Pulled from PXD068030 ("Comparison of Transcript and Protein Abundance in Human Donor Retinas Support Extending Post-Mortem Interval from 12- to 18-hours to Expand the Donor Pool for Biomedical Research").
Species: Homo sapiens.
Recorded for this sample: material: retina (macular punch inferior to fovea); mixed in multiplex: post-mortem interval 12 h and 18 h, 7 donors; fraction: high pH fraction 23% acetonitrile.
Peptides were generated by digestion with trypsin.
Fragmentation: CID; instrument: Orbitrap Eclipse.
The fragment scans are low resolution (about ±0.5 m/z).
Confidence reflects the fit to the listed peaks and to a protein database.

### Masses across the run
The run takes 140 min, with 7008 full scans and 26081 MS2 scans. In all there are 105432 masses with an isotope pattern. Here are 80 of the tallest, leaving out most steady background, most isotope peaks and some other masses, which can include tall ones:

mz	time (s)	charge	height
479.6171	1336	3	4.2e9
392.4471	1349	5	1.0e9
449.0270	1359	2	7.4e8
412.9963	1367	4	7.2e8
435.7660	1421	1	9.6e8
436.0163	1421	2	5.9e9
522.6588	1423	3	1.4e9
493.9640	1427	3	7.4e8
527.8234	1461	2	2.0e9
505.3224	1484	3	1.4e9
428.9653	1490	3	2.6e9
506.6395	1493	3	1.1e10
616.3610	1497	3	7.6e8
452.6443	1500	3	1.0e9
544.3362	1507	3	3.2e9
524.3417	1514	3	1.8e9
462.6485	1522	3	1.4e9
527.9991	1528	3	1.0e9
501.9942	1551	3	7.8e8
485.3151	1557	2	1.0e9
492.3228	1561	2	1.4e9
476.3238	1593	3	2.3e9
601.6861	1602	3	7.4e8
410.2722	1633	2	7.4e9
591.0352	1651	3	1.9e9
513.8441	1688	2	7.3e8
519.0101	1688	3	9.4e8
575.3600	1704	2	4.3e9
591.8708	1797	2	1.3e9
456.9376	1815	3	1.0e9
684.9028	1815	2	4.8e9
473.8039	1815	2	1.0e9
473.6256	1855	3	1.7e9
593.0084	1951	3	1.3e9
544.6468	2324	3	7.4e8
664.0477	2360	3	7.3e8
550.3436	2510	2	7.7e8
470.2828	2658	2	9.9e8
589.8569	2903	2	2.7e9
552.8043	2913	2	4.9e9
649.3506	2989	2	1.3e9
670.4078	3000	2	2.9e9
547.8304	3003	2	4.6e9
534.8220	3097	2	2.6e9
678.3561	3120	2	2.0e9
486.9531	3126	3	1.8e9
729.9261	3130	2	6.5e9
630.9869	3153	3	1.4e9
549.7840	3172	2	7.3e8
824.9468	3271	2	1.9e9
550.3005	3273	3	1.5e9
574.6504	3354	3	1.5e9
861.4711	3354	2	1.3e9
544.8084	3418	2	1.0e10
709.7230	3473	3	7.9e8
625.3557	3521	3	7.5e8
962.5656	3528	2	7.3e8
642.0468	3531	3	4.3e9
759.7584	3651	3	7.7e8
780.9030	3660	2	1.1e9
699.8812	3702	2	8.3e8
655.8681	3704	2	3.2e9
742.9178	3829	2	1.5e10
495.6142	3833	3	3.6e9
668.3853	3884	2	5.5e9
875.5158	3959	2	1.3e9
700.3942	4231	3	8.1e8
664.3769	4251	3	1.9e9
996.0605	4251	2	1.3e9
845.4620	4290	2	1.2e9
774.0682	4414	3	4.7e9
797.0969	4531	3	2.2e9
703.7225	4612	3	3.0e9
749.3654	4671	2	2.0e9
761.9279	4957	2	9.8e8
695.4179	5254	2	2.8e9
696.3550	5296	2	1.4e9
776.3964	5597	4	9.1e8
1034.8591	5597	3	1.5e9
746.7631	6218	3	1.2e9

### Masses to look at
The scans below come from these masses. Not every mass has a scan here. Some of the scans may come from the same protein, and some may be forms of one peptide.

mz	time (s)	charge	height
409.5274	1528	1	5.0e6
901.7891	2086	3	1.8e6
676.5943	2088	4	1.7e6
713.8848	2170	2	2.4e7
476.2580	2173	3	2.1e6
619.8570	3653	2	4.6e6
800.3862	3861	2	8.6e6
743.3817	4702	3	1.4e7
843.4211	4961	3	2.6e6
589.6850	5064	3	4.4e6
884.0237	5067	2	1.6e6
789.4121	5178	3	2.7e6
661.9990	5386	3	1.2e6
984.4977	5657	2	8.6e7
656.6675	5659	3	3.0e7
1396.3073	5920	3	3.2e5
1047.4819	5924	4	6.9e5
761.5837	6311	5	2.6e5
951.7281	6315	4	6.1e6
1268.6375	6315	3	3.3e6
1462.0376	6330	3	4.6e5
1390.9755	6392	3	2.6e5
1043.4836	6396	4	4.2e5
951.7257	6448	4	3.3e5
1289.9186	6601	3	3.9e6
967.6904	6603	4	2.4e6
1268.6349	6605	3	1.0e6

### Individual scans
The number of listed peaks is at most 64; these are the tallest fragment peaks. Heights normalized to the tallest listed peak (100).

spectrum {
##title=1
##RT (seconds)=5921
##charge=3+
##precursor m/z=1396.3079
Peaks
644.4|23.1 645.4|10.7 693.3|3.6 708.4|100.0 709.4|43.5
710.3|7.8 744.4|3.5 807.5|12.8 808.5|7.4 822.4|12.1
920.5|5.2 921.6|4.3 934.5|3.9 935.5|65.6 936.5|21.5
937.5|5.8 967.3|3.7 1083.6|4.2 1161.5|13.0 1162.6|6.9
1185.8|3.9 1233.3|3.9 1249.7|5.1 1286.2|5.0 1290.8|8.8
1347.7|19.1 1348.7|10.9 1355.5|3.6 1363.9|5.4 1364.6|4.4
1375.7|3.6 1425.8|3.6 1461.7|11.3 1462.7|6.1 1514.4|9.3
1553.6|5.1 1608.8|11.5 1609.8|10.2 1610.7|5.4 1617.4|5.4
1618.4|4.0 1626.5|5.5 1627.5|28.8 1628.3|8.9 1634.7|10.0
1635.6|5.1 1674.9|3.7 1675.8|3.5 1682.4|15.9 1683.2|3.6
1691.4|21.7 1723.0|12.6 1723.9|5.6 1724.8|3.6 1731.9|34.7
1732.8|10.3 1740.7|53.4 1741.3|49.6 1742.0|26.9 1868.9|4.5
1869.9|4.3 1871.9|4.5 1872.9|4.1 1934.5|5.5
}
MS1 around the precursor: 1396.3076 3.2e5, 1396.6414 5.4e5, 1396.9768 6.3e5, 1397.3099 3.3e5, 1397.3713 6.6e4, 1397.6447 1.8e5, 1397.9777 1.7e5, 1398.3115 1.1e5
Likeliest peptide: (+304.21)-C(+57.02)VEELPEWNFDGSSTLQSEGSNSDMYLVPAAM(+15.99)FR
Match probability: 0.90
Peaks accounted for: 693.3 = b3; 708.4 = y6; 709.4 = y6+i; 807.5 = y7; 808.5 = y7+i; 822.4 = b4; 920.5 = y8; 935.5 = b5; 936.5 = b5+i; 1083.6 = y9; 1161.5 = b7; 1162.6 = b7+i; 1347.7 = b8; 1348.7 = b8+i; 1363.9 = y25^2; 1461.7 = b9; 1462.7 = b9+i; 1608.8 = b10; 1609.8 = b10+i; 1634.7 = b26^2; 1740.7 = b28^2

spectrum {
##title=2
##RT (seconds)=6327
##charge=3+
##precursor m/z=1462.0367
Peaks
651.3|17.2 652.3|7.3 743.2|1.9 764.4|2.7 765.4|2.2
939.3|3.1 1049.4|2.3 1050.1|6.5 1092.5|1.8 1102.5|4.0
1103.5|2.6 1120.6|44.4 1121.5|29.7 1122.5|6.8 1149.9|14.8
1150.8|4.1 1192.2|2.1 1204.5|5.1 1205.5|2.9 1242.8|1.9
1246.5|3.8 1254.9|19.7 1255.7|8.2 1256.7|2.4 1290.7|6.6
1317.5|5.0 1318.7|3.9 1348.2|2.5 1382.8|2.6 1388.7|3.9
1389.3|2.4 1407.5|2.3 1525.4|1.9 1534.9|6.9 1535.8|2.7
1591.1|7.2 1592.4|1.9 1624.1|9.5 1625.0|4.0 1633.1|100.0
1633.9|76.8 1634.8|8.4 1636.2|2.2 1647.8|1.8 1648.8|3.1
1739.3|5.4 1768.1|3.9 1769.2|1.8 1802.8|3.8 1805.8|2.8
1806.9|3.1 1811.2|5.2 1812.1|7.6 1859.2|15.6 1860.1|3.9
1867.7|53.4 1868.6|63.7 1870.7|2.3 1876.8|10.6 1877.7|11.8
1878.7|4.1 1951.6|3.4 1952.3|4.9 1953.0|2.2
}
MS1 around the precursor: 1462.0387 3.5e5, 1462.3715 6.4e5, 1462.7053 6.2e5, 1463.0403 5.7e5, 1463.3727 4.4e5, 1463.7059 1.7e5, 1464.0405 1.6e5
Likeliest peptide: (+304.21)-DYC(+57.02)GC(+57.02)MIIEDEDAPISITLDDTK(+304.21)PDGSLPAIM(+15.99)GF
Match probability: 0.85
Next best: anything else - 0.15
Peaks accounted for: 651.3 = y6; 652.3 = y6+i; 743.2 = b3; 764.4 = y7; 1102.5 = y11-H2O; 1103.5 = y11-H2O+i; 1120.6 = y11; 1121.5 = y11+i; 1149.9 = y19^2; 1204.5 = b7; 1205.5 = b7+i; 1254.9 = y21^2; 1317.5 = b8; 1318.7 = b8+i; 1591.1 = y27^2; 1624.1 = b23-H2O^2; 1633.1 = b23^2; 1805.8 = b12; 1806.9 = b12+i; 1811.2 = b27^2; 1867.7 = b28^2; 1876.8 = b13; 1877.7 = b13+i; 1951.6 = b30^2

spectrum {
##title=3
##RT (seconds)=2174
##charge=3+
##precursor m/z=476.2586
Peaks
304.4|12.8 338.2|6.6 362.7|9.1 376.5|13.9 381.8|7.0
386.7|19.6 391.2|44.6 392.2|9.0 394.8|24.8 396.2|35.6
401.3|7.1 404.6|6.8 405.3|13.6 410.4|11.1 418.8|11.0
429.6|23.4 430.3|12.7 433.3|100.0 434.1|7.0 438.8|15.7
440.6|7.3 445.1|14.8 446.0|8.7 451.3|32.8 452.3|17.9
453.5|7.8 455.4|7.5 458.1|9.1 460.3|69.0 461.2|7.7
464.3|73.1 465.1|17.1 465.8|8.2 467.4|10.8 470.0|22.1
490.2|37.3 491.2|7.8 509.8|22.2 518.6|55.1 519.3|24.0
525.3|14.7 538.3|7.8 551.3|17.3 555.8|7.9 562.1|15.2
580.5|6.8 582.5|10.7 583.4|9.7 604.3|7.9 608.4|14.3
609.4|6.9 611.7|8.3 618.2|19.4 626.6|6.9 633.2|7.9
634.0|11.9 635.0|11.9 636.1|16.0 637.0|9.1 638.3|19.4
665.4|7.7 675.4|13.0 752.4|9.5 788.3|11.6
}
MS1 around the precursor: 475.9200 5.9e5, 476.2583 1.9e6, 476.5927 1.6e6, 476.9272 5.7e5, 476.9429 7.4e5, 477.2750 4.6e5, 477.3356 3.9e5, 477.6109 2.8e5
Likeliest peptide: (+304.21)-FVGGSGQVSER
Match probability: 0.99
Peaks accounted for: 338.2 = y6^2; 381.8 = y7^2; 391.2 = y3; 392.2 = y3+i; 396.2 = b6-H2O^2; 405.3 = b6^2; 410.4 = y8^2; 438.8 = y9^2; 460.3 = b7-H2O^2; 490.2 = y4; 491.2 = y4+i; 518.6 = b8^2; 551.3 = b2; 608.4 = b3; 609.4 = b3+i; 618.2 = y5; 665.4 = b4; 675.4 = y6; 752.4 = b5

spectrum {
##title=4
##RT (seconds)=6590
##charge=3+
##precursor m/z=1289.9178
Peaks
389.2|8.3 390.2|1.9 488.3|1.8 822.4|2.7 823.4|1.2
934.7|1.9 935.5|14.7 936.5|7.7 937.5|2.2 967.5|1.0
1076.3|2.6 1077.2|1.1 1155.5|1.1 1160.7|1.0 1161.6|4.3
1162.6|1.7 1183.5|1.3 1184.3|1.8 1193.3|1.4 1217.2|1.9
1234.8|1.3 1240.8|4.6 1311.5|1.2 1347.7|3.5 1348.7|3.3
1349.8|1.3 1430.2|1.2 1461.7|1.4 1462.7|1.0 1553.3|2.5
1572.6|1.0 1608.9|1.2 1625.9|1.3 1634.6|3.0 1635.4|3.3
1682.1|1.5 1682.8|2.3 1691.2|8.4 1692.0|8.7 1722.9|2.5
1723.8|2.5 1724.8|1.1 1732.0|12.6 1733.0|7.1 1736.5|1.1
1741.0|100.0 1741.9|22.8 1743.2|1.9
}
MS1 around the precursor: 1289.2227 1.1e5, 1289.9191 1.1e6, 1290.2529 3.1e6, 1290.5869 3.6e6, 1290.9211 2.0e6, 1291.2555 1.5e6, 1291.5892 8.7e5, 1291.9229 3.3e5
Relative to scan 1, the neutral mass is about 319.17 Da lighter. The peaks in common include that scan's b4, b5, b7, b8, b9 and b26^2. Shifted by that mass: scan 1's y6 to 389.2 (y4 here).
Likeliest peptide: (+304.21)-C(+57.02)VEELPEWNFDGSSTLQSEGSNSDMYLVPAAM
Match probability: 0.90
Peaks accounted for: 389.2 = y4; 390.2 = y4+i; 822.4 = b4; 823.4 = b4+i; 935.5 = b5; 936.5 = b5+i; 1076.3 = b16-H2O^2; 1161.6 = b7; 1162.6 = b7+i; 1347.7 = b8; 1348.7 = b8+i; 1461.7 = b9; 1462.7 = b9+i; 1634.6 = b26^2; 1682.8 = y16-NH3; 1691.2 = b27^2; 1723.8 = b11; 1724.8 = b11+i

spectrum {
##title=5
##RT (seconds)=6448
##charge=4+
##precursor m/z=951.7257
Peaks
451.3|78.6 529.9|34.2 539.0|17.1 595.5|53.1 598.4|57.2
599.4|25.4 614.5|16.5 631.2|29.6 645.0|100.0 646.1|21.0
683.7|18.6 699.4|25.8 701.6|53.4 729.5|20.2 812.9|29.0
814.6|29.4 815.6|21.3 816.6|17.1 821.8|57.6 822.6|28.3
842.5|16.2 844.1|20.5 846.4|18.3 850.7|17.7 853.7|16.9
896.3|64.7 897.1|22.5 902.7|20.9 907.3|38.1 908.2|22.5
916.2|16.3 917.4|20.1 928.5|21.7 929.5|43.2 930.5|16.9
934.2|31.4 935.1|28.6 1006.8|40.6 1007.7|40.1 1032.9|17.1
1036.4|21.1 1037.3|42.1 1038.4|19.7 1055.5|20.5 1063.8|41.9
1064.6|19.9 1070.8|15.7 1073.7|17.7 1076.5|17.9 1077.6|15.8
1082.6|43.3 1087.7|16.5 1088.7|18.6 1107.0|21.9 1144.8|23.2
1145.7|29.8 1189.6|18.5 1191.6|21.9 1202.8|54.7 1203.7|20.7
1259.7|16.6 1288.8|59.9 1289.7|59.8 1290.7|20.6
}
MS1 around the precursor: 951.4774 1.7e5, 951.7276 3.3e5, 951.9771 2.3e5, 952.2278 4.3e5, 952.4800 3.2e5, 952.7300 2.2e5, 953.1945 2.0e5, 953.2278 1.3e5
Likeliest peptide: (+304.21)-SPEEVTELVLDN(+0.98)C(+57.02)LC(+57.02)VNGEIEGLNDTFK(+304.21)
Match probability: 0.45
Next best: (+304.21)-SPEEVTELVLDNC(+57.02)LC(+57.02)VN(+0.98)GEIEGLNDTFK(+304.21) - 0.30; (+304.21)-SPEEVTELVLDNC(+57.02)LC(+57.02)VNGEIEGLN(+0.98)DTFK(+304.21) - 0.05; anything else - 0.20
The peaks do not settle the modification site.
Fragments explained for the first candidate: 451.3 = y1; 598.4 = y2; 599.4 = y2+i; 614.5 = y8^2; 699.4 = y3; 729.5 = b4-H2O; 814.6 = y4; 846.4 = b5; 928.5 = y5; 929.5 = b6-H2O; 930.5 = b6-H2O+i; 1006.8 = y15^2; 1032.9 = b15^2; 1073.7 = b16-H2O^2; 1076.5 = b7; 1082.6 = b16^2; 1144.8 = y17^2; 1189.6 = b8; 1288.8 = b9; 1289.7 = b9+i

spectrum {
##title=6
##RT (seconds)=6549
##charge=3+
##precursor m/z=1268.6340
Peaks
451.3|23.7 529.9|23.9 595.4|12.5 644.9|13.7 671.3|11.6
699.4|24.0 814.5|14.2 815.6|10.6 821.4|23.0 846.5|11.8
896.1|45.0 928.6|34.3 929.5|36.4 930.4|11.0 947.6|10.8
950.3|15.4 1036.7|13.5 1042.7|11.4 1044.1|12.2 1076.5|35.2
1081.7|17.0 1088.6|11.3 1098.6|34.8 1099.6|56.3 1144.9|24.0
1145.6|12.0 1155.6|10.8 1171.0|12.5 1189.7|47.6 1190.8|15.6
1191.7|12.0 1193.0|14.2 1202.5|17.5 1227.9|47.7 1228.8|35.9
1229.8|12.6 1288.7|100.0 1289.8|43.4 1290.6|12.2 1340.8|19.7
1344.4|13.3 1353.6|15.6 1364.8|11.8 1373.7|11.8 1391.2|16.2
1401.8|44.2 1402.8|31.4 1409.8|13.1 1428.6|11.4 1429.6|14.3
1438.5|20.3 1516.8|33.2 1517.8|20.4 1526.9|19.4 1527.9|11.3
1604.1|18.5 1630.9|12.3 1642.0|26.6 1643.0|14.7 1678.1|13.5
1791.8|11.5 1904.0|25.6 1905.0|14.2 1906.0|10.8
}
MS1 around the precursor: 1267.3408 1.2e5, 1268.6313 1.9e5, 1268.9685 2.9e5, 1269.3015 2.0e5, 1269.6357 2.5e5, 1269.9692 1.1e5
Likeliest peptide: (+304.21)-SPEEVTELVLDNC(+57.02)LC(+57.02)VN(+0.98)GEIEGLNDTFK(+304.21)
Match probability: 0.75
Next best: (+304.21)-SPEEVTELVLDNC(+57.02)LC(+57.02)VNGEIEGLN(+0.98)DTFK(+304.21) - 0.15
The peaks do not settle the modification site.
Fragments explained for the first candidate: 451.3 = y1; 595.4 = b8^2; 644.9 = b9^2; 699.4 = y3; 814.5 = y4; 821.4 = y12^2; 846.5 = b5; 896.1 = b13^2; 928.6 = y5; 929.5 = b6-H2O; 930.4 = b6-H2O+i; 947.6 = b6; 1076.5 = b7; 1098.6 = y7; 1144.9 = y17^2; 1189.7 = b8; 1190.8 = b8+i; 1202.5 = y18^2; 1227.9 = y8; 1228.8 = y8+i; 1288.7 = b9; 1289.8 = b9+i; 1340.8 = y9; 1353.6 = b21^2; 1364.8 = y21^2; 1401.8 = b10; 1402.8 = b10+i; 1429.6 = y22^2 or b23-H2O^2; 1516.8 = b11; 1517.8 = b11+i; 1526.9 = y11; 1527.9 = y11+i; 1604.1 = b26^2; 1630.9 = b12; 1642.0 = y12; 1643.0 = y12+i; 1904.0 = b14; 1905.0 = b14+i

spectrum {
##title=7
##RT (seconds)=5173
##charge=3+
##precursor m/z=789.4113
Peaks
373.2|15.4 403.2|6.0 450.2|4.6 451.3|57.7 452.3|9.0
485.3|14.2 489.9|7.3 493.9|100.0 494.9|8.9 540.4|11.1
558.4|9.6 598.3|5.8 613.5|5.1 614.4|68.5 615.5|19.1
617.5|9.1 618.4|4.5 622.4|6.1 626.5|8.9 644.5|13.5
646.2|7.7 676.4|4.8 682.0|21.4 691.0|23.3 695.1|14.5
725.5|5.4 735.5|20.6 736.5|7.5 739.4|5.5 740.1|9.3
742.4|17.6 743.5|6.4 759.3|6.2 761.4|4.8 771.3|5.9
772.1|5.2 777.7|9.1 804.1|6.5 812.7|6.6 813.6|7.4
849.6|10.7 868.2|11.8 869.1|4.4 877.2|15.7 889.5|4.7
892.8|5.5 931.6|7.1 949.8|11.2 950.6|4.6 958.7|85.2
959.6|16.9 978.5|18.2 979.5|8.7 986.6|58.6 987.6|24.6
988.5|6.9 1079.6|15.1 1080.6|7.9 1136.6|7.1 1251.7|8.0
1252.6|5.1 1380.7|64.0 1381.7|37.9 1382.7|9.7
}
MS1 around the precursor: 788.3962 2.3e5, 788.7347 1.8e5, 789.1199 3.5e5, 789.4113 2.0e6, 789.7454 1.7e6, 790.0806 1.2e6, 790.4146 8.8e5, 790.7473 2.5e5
Likeliest peptide: (+304.21)-TCLLNETGDEPFQYK(+304.21)
Match probability: 0.99
Peaks accounted for: 451.3 = y1; 452.3 = y1+i; 493.9 = y5^2; 540.4 = b7^2; 558.4 = y6^2; 614.4 = y2; 615.5 = y2+i; 617.5 = b9-H2O^2; 622.4 = b3; 626.5 = b9^2; 644.5 = y8^2; 682.0 = b10-H2O^2; 691.0 = b10^2; 695.1 = y9^2; 725.5 = y3-NH3; 735.5 = b4; 736.5 = b4+i; 739.4 = b11^2; 742.4 = y3; 743.5 = y3+i; 759.3 = y10^2; 804.1 = b12-H2O^2; 849.6 = b5; 868.2 = b13-H2O^2; 877.2 = b13^2; 889.5 = y4; 958.7 = b14^2; 978.5 = b6; 979.5 = b6+i; 986.6 = y5; 987.6 = y5+i; 1079.6 = b7; 1080.6 = b7+i; 1136.6 = b8; 1251.7 = b9; 1252.6 = b9+i; 1380.7 = b10; 1381.7 = b10+i

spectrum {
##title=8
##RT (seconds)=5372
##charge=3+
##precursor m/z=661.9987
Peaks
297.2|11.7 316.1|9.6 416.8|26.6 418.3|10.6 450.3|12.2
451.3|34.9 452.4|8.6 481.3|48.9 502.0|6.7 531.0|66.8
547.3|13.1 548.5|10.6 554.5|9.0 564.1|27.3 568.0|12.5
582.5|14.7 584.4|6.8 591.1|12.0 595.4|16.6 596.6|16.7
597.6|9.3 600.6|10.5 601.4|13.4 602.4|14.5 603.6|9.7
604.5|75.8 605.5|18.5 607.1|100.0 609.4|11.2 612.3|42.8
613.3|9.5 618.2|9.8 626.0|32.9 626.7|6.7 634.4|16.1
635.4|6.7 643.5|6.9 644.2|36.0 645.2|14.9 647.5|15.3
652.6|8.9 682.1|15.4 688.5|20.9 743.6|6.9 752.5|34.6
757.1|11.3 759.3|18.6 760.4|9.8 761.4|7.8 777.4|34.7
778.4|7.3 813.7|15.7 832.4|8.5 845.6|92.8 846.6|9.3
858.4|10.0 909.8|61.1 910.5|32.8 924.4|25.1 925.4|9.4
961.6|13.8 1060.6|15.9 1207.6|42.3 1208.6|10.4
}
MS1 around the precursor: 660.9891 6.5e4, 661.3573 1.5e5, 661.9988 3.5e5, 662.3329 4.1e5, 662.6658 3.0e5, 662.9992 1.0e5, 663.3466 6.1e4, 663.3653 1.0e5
Likeliest peptide: (+304.21)-IAGTNAEVM(+15.99)PAQWEF
Match probability: 0.99
Peaks accounted for: 418.3 = b1; 481.3 = y3 or b7^2; 531.0 = b8^2; 595.4 = b9-H2O^2; 604.5 = b9^2; 647.5 = b4; 688.5 = b11^2; 752.5 = b12^2; 761.4 = b5; 777.4 = y6; 778.4 = y6+i; 832.4 = b6; 845.6 = b13^2; 909.8 = b14^2; 924.4 = y7; 925.4 = y7+i; 961.6 = b7; 1060.6 = b8; 1207.6 = b9; 1208.6 = b9+i

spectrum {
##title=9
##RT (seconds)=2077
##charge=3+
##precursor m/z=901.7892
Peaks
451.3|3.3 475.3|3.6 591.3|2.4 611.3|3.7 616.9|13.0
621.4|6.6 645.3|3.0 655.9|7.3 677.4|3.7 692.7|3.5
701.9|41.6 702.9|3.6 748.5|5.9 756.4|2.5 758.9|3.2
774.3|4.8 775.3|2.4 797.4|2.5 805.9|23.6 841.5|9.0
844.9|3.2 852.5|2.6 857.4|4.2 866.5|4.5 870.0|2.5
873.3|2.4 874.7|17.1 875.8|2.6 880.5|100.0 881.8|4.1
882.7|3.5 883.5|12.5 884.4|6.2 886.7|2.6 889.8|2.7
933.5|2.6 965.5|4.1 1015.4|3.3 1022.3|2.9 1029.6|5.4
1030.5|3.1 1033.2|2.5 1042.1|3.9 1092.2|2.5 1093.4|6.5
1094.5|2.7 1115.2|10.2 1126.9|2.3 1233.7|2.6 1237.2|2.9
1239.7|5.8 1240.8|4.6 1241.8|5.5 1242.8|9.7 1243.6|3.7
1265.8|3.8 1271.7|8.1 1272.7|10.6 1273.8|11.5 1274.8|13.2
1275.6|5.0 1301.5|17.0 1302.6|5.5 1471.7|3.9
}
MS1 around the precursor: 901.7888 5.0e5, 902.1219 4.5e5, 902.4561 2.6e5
Likeliest peptide: (+304.21)-SENK(+304.21)NEGQDATM(+15.99)YC(+57.02)K(+304.21)
Match probability: 0.99
Peaks accounted for: 451.3 = y1; 611.3 = y2; 748.5 = b8^2; 756.4 = y3-H2O; 774.3 = y3; 775.3 = y3+i; 805.9 = b9^2; 841.5 = b10^2; 965.5 = b12^2; 1092.2 = y13^2; 1093.4 = y6; 1094.5 = y6+i

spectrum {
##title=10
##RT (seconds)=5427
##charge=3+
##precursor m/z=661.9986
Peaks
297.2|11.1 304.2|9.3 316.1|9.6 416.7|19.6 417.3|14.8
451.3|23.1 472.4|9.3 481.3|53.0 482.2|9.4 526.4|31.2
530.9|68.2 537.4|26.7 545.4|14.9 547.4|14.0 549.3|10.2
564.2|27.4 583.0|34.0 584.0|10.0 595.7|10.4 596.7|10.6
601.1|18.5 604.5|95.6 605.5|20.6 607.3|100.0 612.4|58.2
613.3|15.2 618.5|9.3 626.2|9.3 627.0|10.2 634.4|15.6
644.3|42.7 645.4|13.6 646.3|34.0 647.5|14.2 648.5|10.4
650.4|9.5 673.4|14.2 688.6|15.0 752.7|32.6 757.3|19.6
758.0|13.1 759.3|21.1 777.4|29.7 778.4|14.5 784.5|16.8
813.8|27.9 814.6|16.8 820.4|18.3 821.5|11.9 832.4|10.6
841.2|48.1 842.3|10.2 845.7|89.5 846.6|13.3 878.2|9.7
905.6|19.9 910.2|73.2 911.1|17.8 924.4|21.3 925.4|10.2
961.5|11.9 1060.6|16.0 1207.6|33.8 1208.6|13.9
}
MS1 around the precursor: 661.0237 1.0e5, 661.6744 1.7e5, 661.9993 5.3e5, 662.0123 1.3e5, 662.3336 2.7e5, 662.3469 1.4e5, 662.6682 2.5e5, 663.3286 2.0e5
Same precursor as scan 8. Shared peaks include that scan's b9, b9^2, b11^2, b12^2, b13^2, b14^2, y6 and y7.
Likeliest peptide: (+304.21)-IAGTNAEVM(+15.99)PAQWEF
Match probability: 0.90
Peaks accounted for: 481.3 = y3 or b7^2; 530.9 = b8^2; 604.5 = b9^2; 688.6 = b11^2; 752.7 = b12^2; 759.3 = y6-H2O; 777.4 = y6; 778.4 = y6+i; 832.4 = b6; 845.7 = b13^2; 910.2 = b14^2; 924.4 = y7; 925.4 = y7+i; 961.5 = b7; 1060.6 = b8; 1207.6 = b9; 1208.6 = b9+i

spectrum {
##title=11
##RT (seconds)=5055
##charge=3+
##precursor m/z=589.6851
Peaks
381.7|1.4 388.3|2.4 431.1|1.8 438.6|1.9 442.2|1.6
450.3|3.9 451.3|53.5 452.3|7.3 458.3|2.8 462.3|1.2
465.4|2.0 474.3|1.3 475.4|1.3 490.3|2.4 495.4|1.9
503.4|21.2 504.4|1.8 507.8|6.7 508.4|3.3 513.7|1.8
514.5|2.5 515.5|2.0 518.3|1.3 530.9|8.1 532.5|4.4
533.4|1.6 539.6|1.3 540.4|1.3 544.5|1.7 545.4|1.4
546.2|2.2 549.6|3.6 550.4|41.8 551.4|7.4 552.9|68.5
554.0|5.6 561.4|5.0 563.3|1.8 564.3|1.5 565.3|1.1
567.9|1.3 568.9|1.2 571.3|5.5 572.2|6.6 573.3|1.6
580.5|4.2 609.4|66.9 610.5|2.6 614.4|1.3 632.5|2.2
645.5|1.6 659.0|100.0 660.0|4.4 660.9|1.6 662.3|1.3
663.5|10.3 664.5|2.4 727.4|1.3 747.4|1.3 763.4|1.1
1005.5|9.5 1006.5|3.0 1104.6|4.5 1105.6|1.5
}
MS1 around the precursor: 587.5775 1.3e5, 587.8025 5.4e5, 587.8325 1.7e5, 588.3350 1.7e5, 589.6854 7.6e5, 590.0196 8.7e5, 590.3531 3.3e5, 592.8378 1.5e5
Likeliest peptide: (+304.21)-DLDDLEVLVK(+304.21)
Match probability: 0.99
Peaks accounted for: 451.3 = y1; 452.3 = y1+i; 532.5 = y2-H2O; 533.4 = y2-H2O+i; 550.4 = y2; 552.9 = b7^2; 609.4 = b8^2; 659.0 = b9^2; 663.5 = y3; 664.5 = y3+i; 1005.5 = b6; 1006.5 = b6+i; 1104.6 = b7; 1105.6 = b7+i

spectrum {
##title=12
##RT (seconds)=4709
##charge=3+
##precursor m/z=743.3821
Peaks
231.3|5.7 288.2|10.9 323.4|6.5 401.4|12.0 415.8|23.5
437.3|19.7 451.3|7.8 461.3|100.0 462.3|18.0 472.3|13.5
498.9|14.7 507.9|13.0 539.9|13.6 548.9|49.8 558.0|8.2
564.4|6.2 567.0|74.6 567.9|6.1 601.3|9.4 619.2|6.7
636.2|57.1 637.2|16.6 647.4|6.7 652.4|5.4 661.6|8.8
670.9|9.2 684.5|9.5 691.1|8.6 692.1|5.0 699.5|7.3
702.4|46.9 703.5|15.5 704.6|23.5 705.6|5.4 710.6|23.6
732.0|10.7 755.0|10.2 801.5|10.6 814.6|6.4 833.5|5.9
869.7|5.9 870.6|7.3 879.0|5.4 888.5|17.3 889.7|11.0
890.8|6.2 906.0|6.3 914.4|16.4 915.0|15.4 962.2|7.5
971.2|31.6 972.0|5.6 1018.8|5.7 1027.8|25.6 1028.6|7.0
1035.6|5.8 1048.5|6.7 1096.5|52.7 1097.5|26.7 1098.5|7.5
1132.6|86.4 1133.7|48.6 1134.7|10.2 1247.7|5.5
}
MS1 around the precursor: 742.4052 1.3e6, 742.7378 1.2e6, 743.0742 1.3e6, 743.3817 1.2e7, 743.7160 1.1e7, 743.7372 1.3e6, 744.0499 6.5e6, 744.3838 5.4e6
Likeliest peptide: (+304.21)-RPSANC(+47.98)DPFSVTEALIR
Match probability: 0.90
Peaks accounted for: 231.3 = b1^2; 288.2 = y2; 323.4 = b3^2; 401.4 = y3 or y7^2; 415.8 = b5^2; 461.3 = b1; 462.3 = b1+i; 472.3 = y4; 548.9 = b7^2; 558.0 = y10-H2O^2; 567.0 = y10^2; 601.3 = y5; 670.9 = b9^2; 684.5 = y6-H2O; 699.5 = b4-NH3; 702.4 = y6; 703.5 = y6+i; 755.0 = b11-H2O^2; 801.5 = y7; 814.6 = b12^2; 879.0 = b13^2; 888.5 = y8; 889.7 = y8+i; 914.4 = b14^2; 971.2 = b15^2; 1027.8 = b16^2; 1035.6 = y9; 1096.5 = b7; 1097.5 = b7+i; 1132.6 = y10; 1133.7 = y10+i; 1247.7 = y11

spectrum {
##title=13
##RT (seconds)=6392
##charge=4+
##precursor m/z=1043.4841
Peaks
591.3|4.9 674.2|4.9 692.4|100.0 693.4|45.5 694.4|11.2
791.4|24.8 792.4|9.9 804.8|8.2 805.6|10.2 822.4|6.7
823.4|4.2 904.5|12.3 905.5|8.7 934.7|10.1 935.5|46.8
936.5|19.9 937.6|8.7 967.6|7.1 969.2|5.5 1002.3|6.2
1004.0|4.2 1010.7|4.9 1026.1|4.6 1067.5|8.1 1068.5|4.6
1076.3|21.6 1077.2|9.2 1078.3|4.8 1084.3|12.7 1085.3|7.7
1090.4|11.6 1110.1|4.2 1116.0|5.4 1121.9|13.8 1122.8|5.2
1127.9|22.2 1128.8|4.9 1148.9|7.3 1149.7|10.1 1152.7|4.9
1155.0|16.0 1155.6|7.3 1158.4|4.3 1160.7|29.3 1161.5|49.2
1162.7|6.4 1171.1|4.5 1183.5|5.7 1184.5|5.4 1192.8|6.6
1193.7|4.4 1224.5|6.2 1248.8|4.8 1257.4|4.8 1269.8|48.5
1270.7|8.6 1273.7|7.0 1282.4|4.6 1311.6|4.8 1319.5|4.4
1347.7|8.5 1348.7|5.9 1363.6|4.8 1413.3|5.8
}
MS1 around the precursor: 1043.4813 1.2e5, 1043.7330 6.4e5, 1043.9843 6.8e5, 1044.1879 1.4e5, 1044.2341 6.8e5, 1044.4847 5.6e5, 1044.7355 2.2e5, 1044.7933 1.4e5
Compared with scan 1, the neutral mass is about 15.99 Da lighter. Shared peaks include that scan's b4, b5, b7 and b8. Shifted by that mass: scan 1's y6 to 692.4, y7 to 791.4, y8 to 904.5, y9 to 1067.5.
Likeliest peptide: (+304.21)-C(+57.02)VEELPEWNFDGSSTLQSEGSNSDMYLVPAAMFR
Match probability: 0.90
Peaks accounted for: 692.4 = y6; 791.4 = y7; 792.4 = y7+i; 822.4 = b4; 823.4 = b4+i; 904.5 = y8; 905.5 = y8+i; 934.7 = b13^2; 935.5 = b5; 936.5 = b5+i; 1067.5 = y9; 1068.5 = y9+i; 1152.7 = y21^2; 1161.5 = b7; 1183.5 = b18-H2O^2; 1224.5 = y23^2; 1347.7 = b8; 1348.7 = b8+i

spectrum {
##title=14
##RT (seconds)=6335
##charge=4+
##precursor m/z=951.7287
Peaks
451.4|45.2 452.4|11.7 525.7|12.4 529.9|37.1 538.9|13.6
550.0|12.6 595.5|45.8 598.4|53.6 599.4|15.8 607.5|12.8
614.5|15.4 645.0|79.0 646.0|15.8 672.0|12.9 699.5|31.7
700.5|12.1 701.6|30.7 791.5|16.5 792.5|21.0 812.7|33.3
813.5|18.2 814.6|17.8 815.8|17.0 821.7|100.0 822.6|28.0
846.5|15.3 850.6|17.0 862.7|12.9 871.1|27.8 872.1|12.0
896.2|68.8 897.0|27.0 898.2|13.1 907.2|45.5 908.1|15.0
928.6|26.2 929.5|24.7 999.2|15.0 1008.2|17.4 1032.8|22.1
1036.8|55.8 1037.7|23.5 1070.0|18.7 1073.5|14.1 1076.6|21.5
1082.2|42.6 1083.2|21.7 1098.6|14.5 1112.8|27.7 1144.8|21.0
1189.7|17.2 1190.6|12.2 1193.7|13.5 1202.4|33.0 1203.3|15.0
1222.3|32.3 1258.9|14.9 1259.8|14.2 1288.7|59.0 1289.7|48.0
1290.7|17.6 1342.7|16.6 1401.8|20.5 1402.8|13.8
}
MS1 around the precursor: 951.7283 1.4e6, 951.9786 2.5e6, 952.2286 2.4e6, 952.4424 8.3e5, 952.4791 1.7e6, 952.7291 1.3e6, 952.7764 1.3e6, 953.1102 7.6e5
Likeliest peptide: (+304.21)-SPEEVTELVLDNC(+57.02)LC(+57.02)VN(+0.98)GEIEGLNDTFK(+304.21)
Match probability: 0.85
Next best: anything else - 0.15
Peaks accounted for: 451.4 = y1; 452.4 = y1+i; 550.0 = y7^2; 595.5 = b8^2; 598.4 = y2; 599.4 = y2+i; 614.5 = y8^2; 645.0 = b9^2; 699.5 = y3; 700.5 = y3+i; 701.6 = b10^2; 821.7 = y12^2; 846.5 = b5; 871.1 = y13^2; 928.6 = y5; 1032.8 = b15^2; 1076.6 = b7; 1082.2 = b16^2; 1098.6 = y7; 1144.8 = y17^2; 1189.7 = b8; 1190.6 = b8+i; 1202.4 = y18^2; 1258.9 = y19^2; 1288.7 = b9; 1289.7 = b9+i; 1401.8 = b10; 1402.8 = b10+i

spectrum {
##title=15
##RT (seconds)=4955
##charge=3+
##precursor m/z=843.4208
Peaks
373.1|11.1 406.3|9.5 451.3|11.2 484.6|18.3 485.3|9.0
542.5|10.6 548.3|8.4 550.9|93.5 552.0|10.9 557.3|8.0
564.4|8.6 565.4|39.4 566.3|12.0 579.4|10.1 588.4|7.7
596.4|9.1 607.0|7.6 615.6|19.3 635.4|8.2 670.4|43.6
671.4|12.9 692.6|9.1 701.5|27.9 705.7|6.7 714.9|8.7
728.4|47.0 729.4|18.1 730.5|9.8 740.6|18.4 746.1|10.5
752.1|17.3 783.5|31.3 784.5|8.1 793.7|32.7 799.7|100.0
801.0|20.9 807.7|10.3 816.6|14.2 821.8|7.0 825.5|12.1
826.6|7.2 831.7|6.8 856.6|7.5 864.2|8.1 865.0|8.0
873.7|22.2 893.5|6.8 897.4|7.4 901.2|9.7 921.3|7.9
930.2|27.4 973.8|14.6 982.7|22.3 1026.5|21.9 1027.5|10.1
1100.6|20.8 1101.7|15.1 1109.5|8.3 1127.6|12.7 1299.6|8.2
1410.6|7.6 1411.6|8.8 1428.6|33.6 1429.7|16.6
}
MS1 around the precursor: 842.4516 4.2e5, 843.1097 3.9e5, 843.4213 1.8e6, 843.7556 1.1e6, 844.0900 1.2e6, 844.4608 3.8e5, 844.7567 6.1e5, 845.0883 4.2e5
Likeliest peptide: (+304.21)-TC(+47.98)LLNETGDEPFQYK(+304.21)N
Match probability: 0.90
Peaks accounted for: 406.3 = b1; 548.3 = y2-NH3; 550.9 = y6^2; 557.3 = b2; 565.4 = y2; 566.3 = y2+i; 615.6 = y7^2; 670.4 = b3; 671.4 = b3+i; 701.5 = y9^2; 705.7 = b10-H2O^2; 714.9 = b10^2; 728.4 = y3; 729.4 = y3+i; 752.1 = y10^2; 783.5 = b4; 784.5 = b4+i; 816.6 = y11^2; 856.6 = y4; 873.7 = y12^2; 897.4 = b5; 901.2 = b13^2; 930.2 = y13^2; 982.7 = b14^2; 1026.5 = b6; 1027.5 = b6+i; 1100.6 = y6; 1101.7 = y6+i; 1109.5 = b7-H2O; 1127.6 = b7; 1299.6 = b9; 1410.6 = b10-H2O; 1428.6 = b10; 1429.7 = b10+i

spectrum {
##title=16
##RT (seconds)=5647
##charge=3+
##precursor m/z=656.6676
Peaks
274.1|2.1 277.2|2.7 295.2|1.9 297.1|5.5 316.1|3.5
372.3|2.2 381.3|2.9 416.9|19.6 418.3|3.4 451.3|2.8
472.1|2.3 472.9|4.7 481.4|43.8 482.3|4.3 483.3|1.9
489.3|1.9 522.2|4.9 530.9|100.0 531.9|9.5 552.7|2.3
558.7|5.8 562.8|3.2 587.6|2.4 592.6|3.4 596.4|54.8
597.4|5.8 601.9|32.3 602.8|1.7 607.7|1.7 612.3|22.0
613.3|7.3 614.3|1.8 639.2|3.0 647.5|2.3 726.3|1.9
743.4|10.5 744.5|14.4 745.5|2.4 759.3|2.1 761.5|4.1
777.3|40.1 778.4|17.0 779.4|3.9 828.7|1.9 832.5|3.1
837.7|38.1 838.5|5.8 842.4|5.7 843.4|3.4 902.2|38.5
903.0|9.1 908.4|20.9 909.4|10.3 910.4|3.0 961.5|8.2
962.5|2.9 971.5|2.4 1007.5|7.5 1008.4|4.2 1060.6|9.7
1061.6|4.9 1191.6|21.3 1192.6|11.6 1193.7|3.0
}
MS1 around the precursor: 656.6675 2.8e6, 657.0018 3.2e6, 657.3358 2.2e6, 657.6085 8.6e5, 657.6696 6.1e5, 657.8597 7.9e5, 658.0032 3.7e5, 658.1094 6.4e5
Against scan 10, this peptide measures about 15.99 Da lighter. Recurring here: scan 10's b6, b7, b8, b8^2 and y6. Moved by the same mass, divided by the ion's charge: that scan's b9 to 1191.6, b9^2 to 596.4, b13^2 to 837.7, b14^2 to 902.2, y7 to 908.4.
Likeliest peptide: (+304.21)-IAGTNAEVMPAQWEF
Match probability: 0.99
Peaks accounted for: 277.2 = y2-H2O; 295.2 = y2; 416.9 = b6^2; 418.3 = b1; 481.4 = b7^2; 489.3 = b2; 530.9 = b8^2; 596.4 = b9^2; 647.5 = b4; 743.4 = b5-H2O; 744.5 = b12^2 or b5-NH3; 759.3 = y6-H2O; 761.5 = b5; 777.3 = y6; 778.4 = y6+i; 832.5 = b6; 837.7 = b13^2; 902.2 = b14^2; 908.4 = y7; 909.4 = y7+i; 961.5 = b7; 962.5 = b7+i; 1007.5 = y8; 1008.4 = y8+i; 1060.6 = b8; 1061.6 = b8+i; 1191.6 = b9; 1192.6 = b9+i

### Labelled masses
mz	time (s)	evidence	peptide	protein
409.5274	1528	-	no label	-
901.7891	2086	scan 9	(+304.21)-SENK(+304.21)NEGQDATM(+15.99)YC(+57.02)K(+304.21)	NPTN
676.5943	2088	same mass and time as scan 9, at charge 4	(+304.21)-SENK(+304.21)NEGQDATM(+15.99)YC(+57.02)K(+304.21)	NPTN
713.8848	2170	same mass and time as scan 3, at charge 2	(+304.21)-FVGGSGQVSER	MAOA (or a close relative)
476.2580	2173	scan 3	(+304.21)-FVGGSGQVSER	MAOA (or a close relative)
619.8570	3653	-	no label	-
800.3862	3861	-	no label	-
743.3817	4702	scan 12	(+304.21)-RPSANC(+47.98)DPFSVTEALIR	GLUL
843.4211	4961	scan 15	(+304.21)-TC(+47.98)LLNETGDEPFQYK(+304.21)N	GLUL
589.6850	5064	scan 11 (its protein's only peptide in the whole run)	(+304.21)-DLDDLEVLVK(+304.21)	PRPF40B (rests on one peptide)
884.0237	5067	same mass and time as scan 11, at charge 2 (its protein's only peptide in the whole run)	(+304.21)-DLDDLEVLVK(+304.21)	PRPF40B (rests on one peptide)
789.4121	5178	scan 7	(+304.21)-TCLLNETGDEPFQYK(+304.21)	GLUL
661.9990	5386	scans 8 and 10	(+304.21)-IAGTNAEVM(+15.99)PAQWEF	GLUL
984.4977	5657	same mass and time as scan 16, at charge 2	(+304.21)-IAGTNAEVMPAQWEF	GLUL
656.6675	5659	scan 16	(+304.21)-IAGTNAEVMPAQWEF	GLUL
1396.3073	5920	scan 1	(+304.21)-C(+57.02)VEELPEWNFDGSSTLQSEGSNSDMYLVPAAM(+15.99)FR	GLUL
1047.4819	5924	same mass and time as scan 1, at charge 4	(+304.21)-C(+57.02)VEELPEWNFDGSSTLQSEGSNSDMYLVPAAM(+15.99)FR	GLUL
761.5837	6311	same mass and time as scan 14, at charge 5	(+304.21)-SPEEVTELVLDNC(+57.02)LC(+57.02)VN(+0.98)GEIEGLNDTFK(+304.21)	ANP32E
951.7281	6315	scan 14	(+304.21)-SPEEVTELVLDNC(+57.02)LC(+57.02)VN(+0.98)GEIEGLNDTFK(+304.21)	ANP32E
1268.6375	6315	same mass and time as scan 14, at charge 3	(+304.21)-SPEEVTELVLDNC(+57.02)LC(+57.02)VN(+0.98)GEIEGLNDTFK(+304.21)	ANP32E
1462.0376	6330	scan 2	(+304.21)-DYC(+57.02)GC(+57.02)MIIEDEDAPISITLDDTK(+304.21)PDGSLPAIM(+15.99)GF	MAOA
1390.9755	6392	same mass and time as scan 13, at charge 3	(+304.21)-C(+57.02)VEELPEWNFDGSSTLQSEGSNSDMYLVPAAMFR	GLUL
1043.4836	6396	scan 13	(+304.21)-C(+57.02)VEELPEWNFDGSSTLQSEGSNSDMYLVPAAMFR	GLUL
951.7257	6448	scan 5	(+304.21)-SPEEVTELVLDN(+0.98)C(+57.02)LC(+57.02)VNGEIEGLNDTFK(+304.21) (site uncertain)	ANP32E
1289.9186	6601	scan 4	(+304.21)-C(+57.02)VEELPEWNFDGSSTLQSEGSNSDMYLVPAAM	GLUL
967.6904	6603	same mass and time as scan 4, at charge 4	(+304.21)-C(+57.02)VEELPEWNFDGSSTLQSEGSNSDMYLVPAAM	GLUL
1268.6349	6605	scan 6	(+304.21)-SPEEVTELVLDNC(+57.02)LC(+57.02)VN(+0.98)GEIEGLNDTFK(+304.21) (site uncertain)	ANP32E

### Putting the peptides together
- Scans 1, 4, 7, 8, 10, 12, 13, 15 and 16: 6 peptides of Glutamine synthetase (GLUL, P15104). These scans cover residues 53-86, 190-204 and 341-373 of its 373 residues.
- Scans 2 and 3: 2 peptides of Amine oxidase [flavin-containing] A (MAOA, P21397). These scans cover residues 219-229 and 319-352 of its 527 residues. 1 of the peptides could also come from a close relative.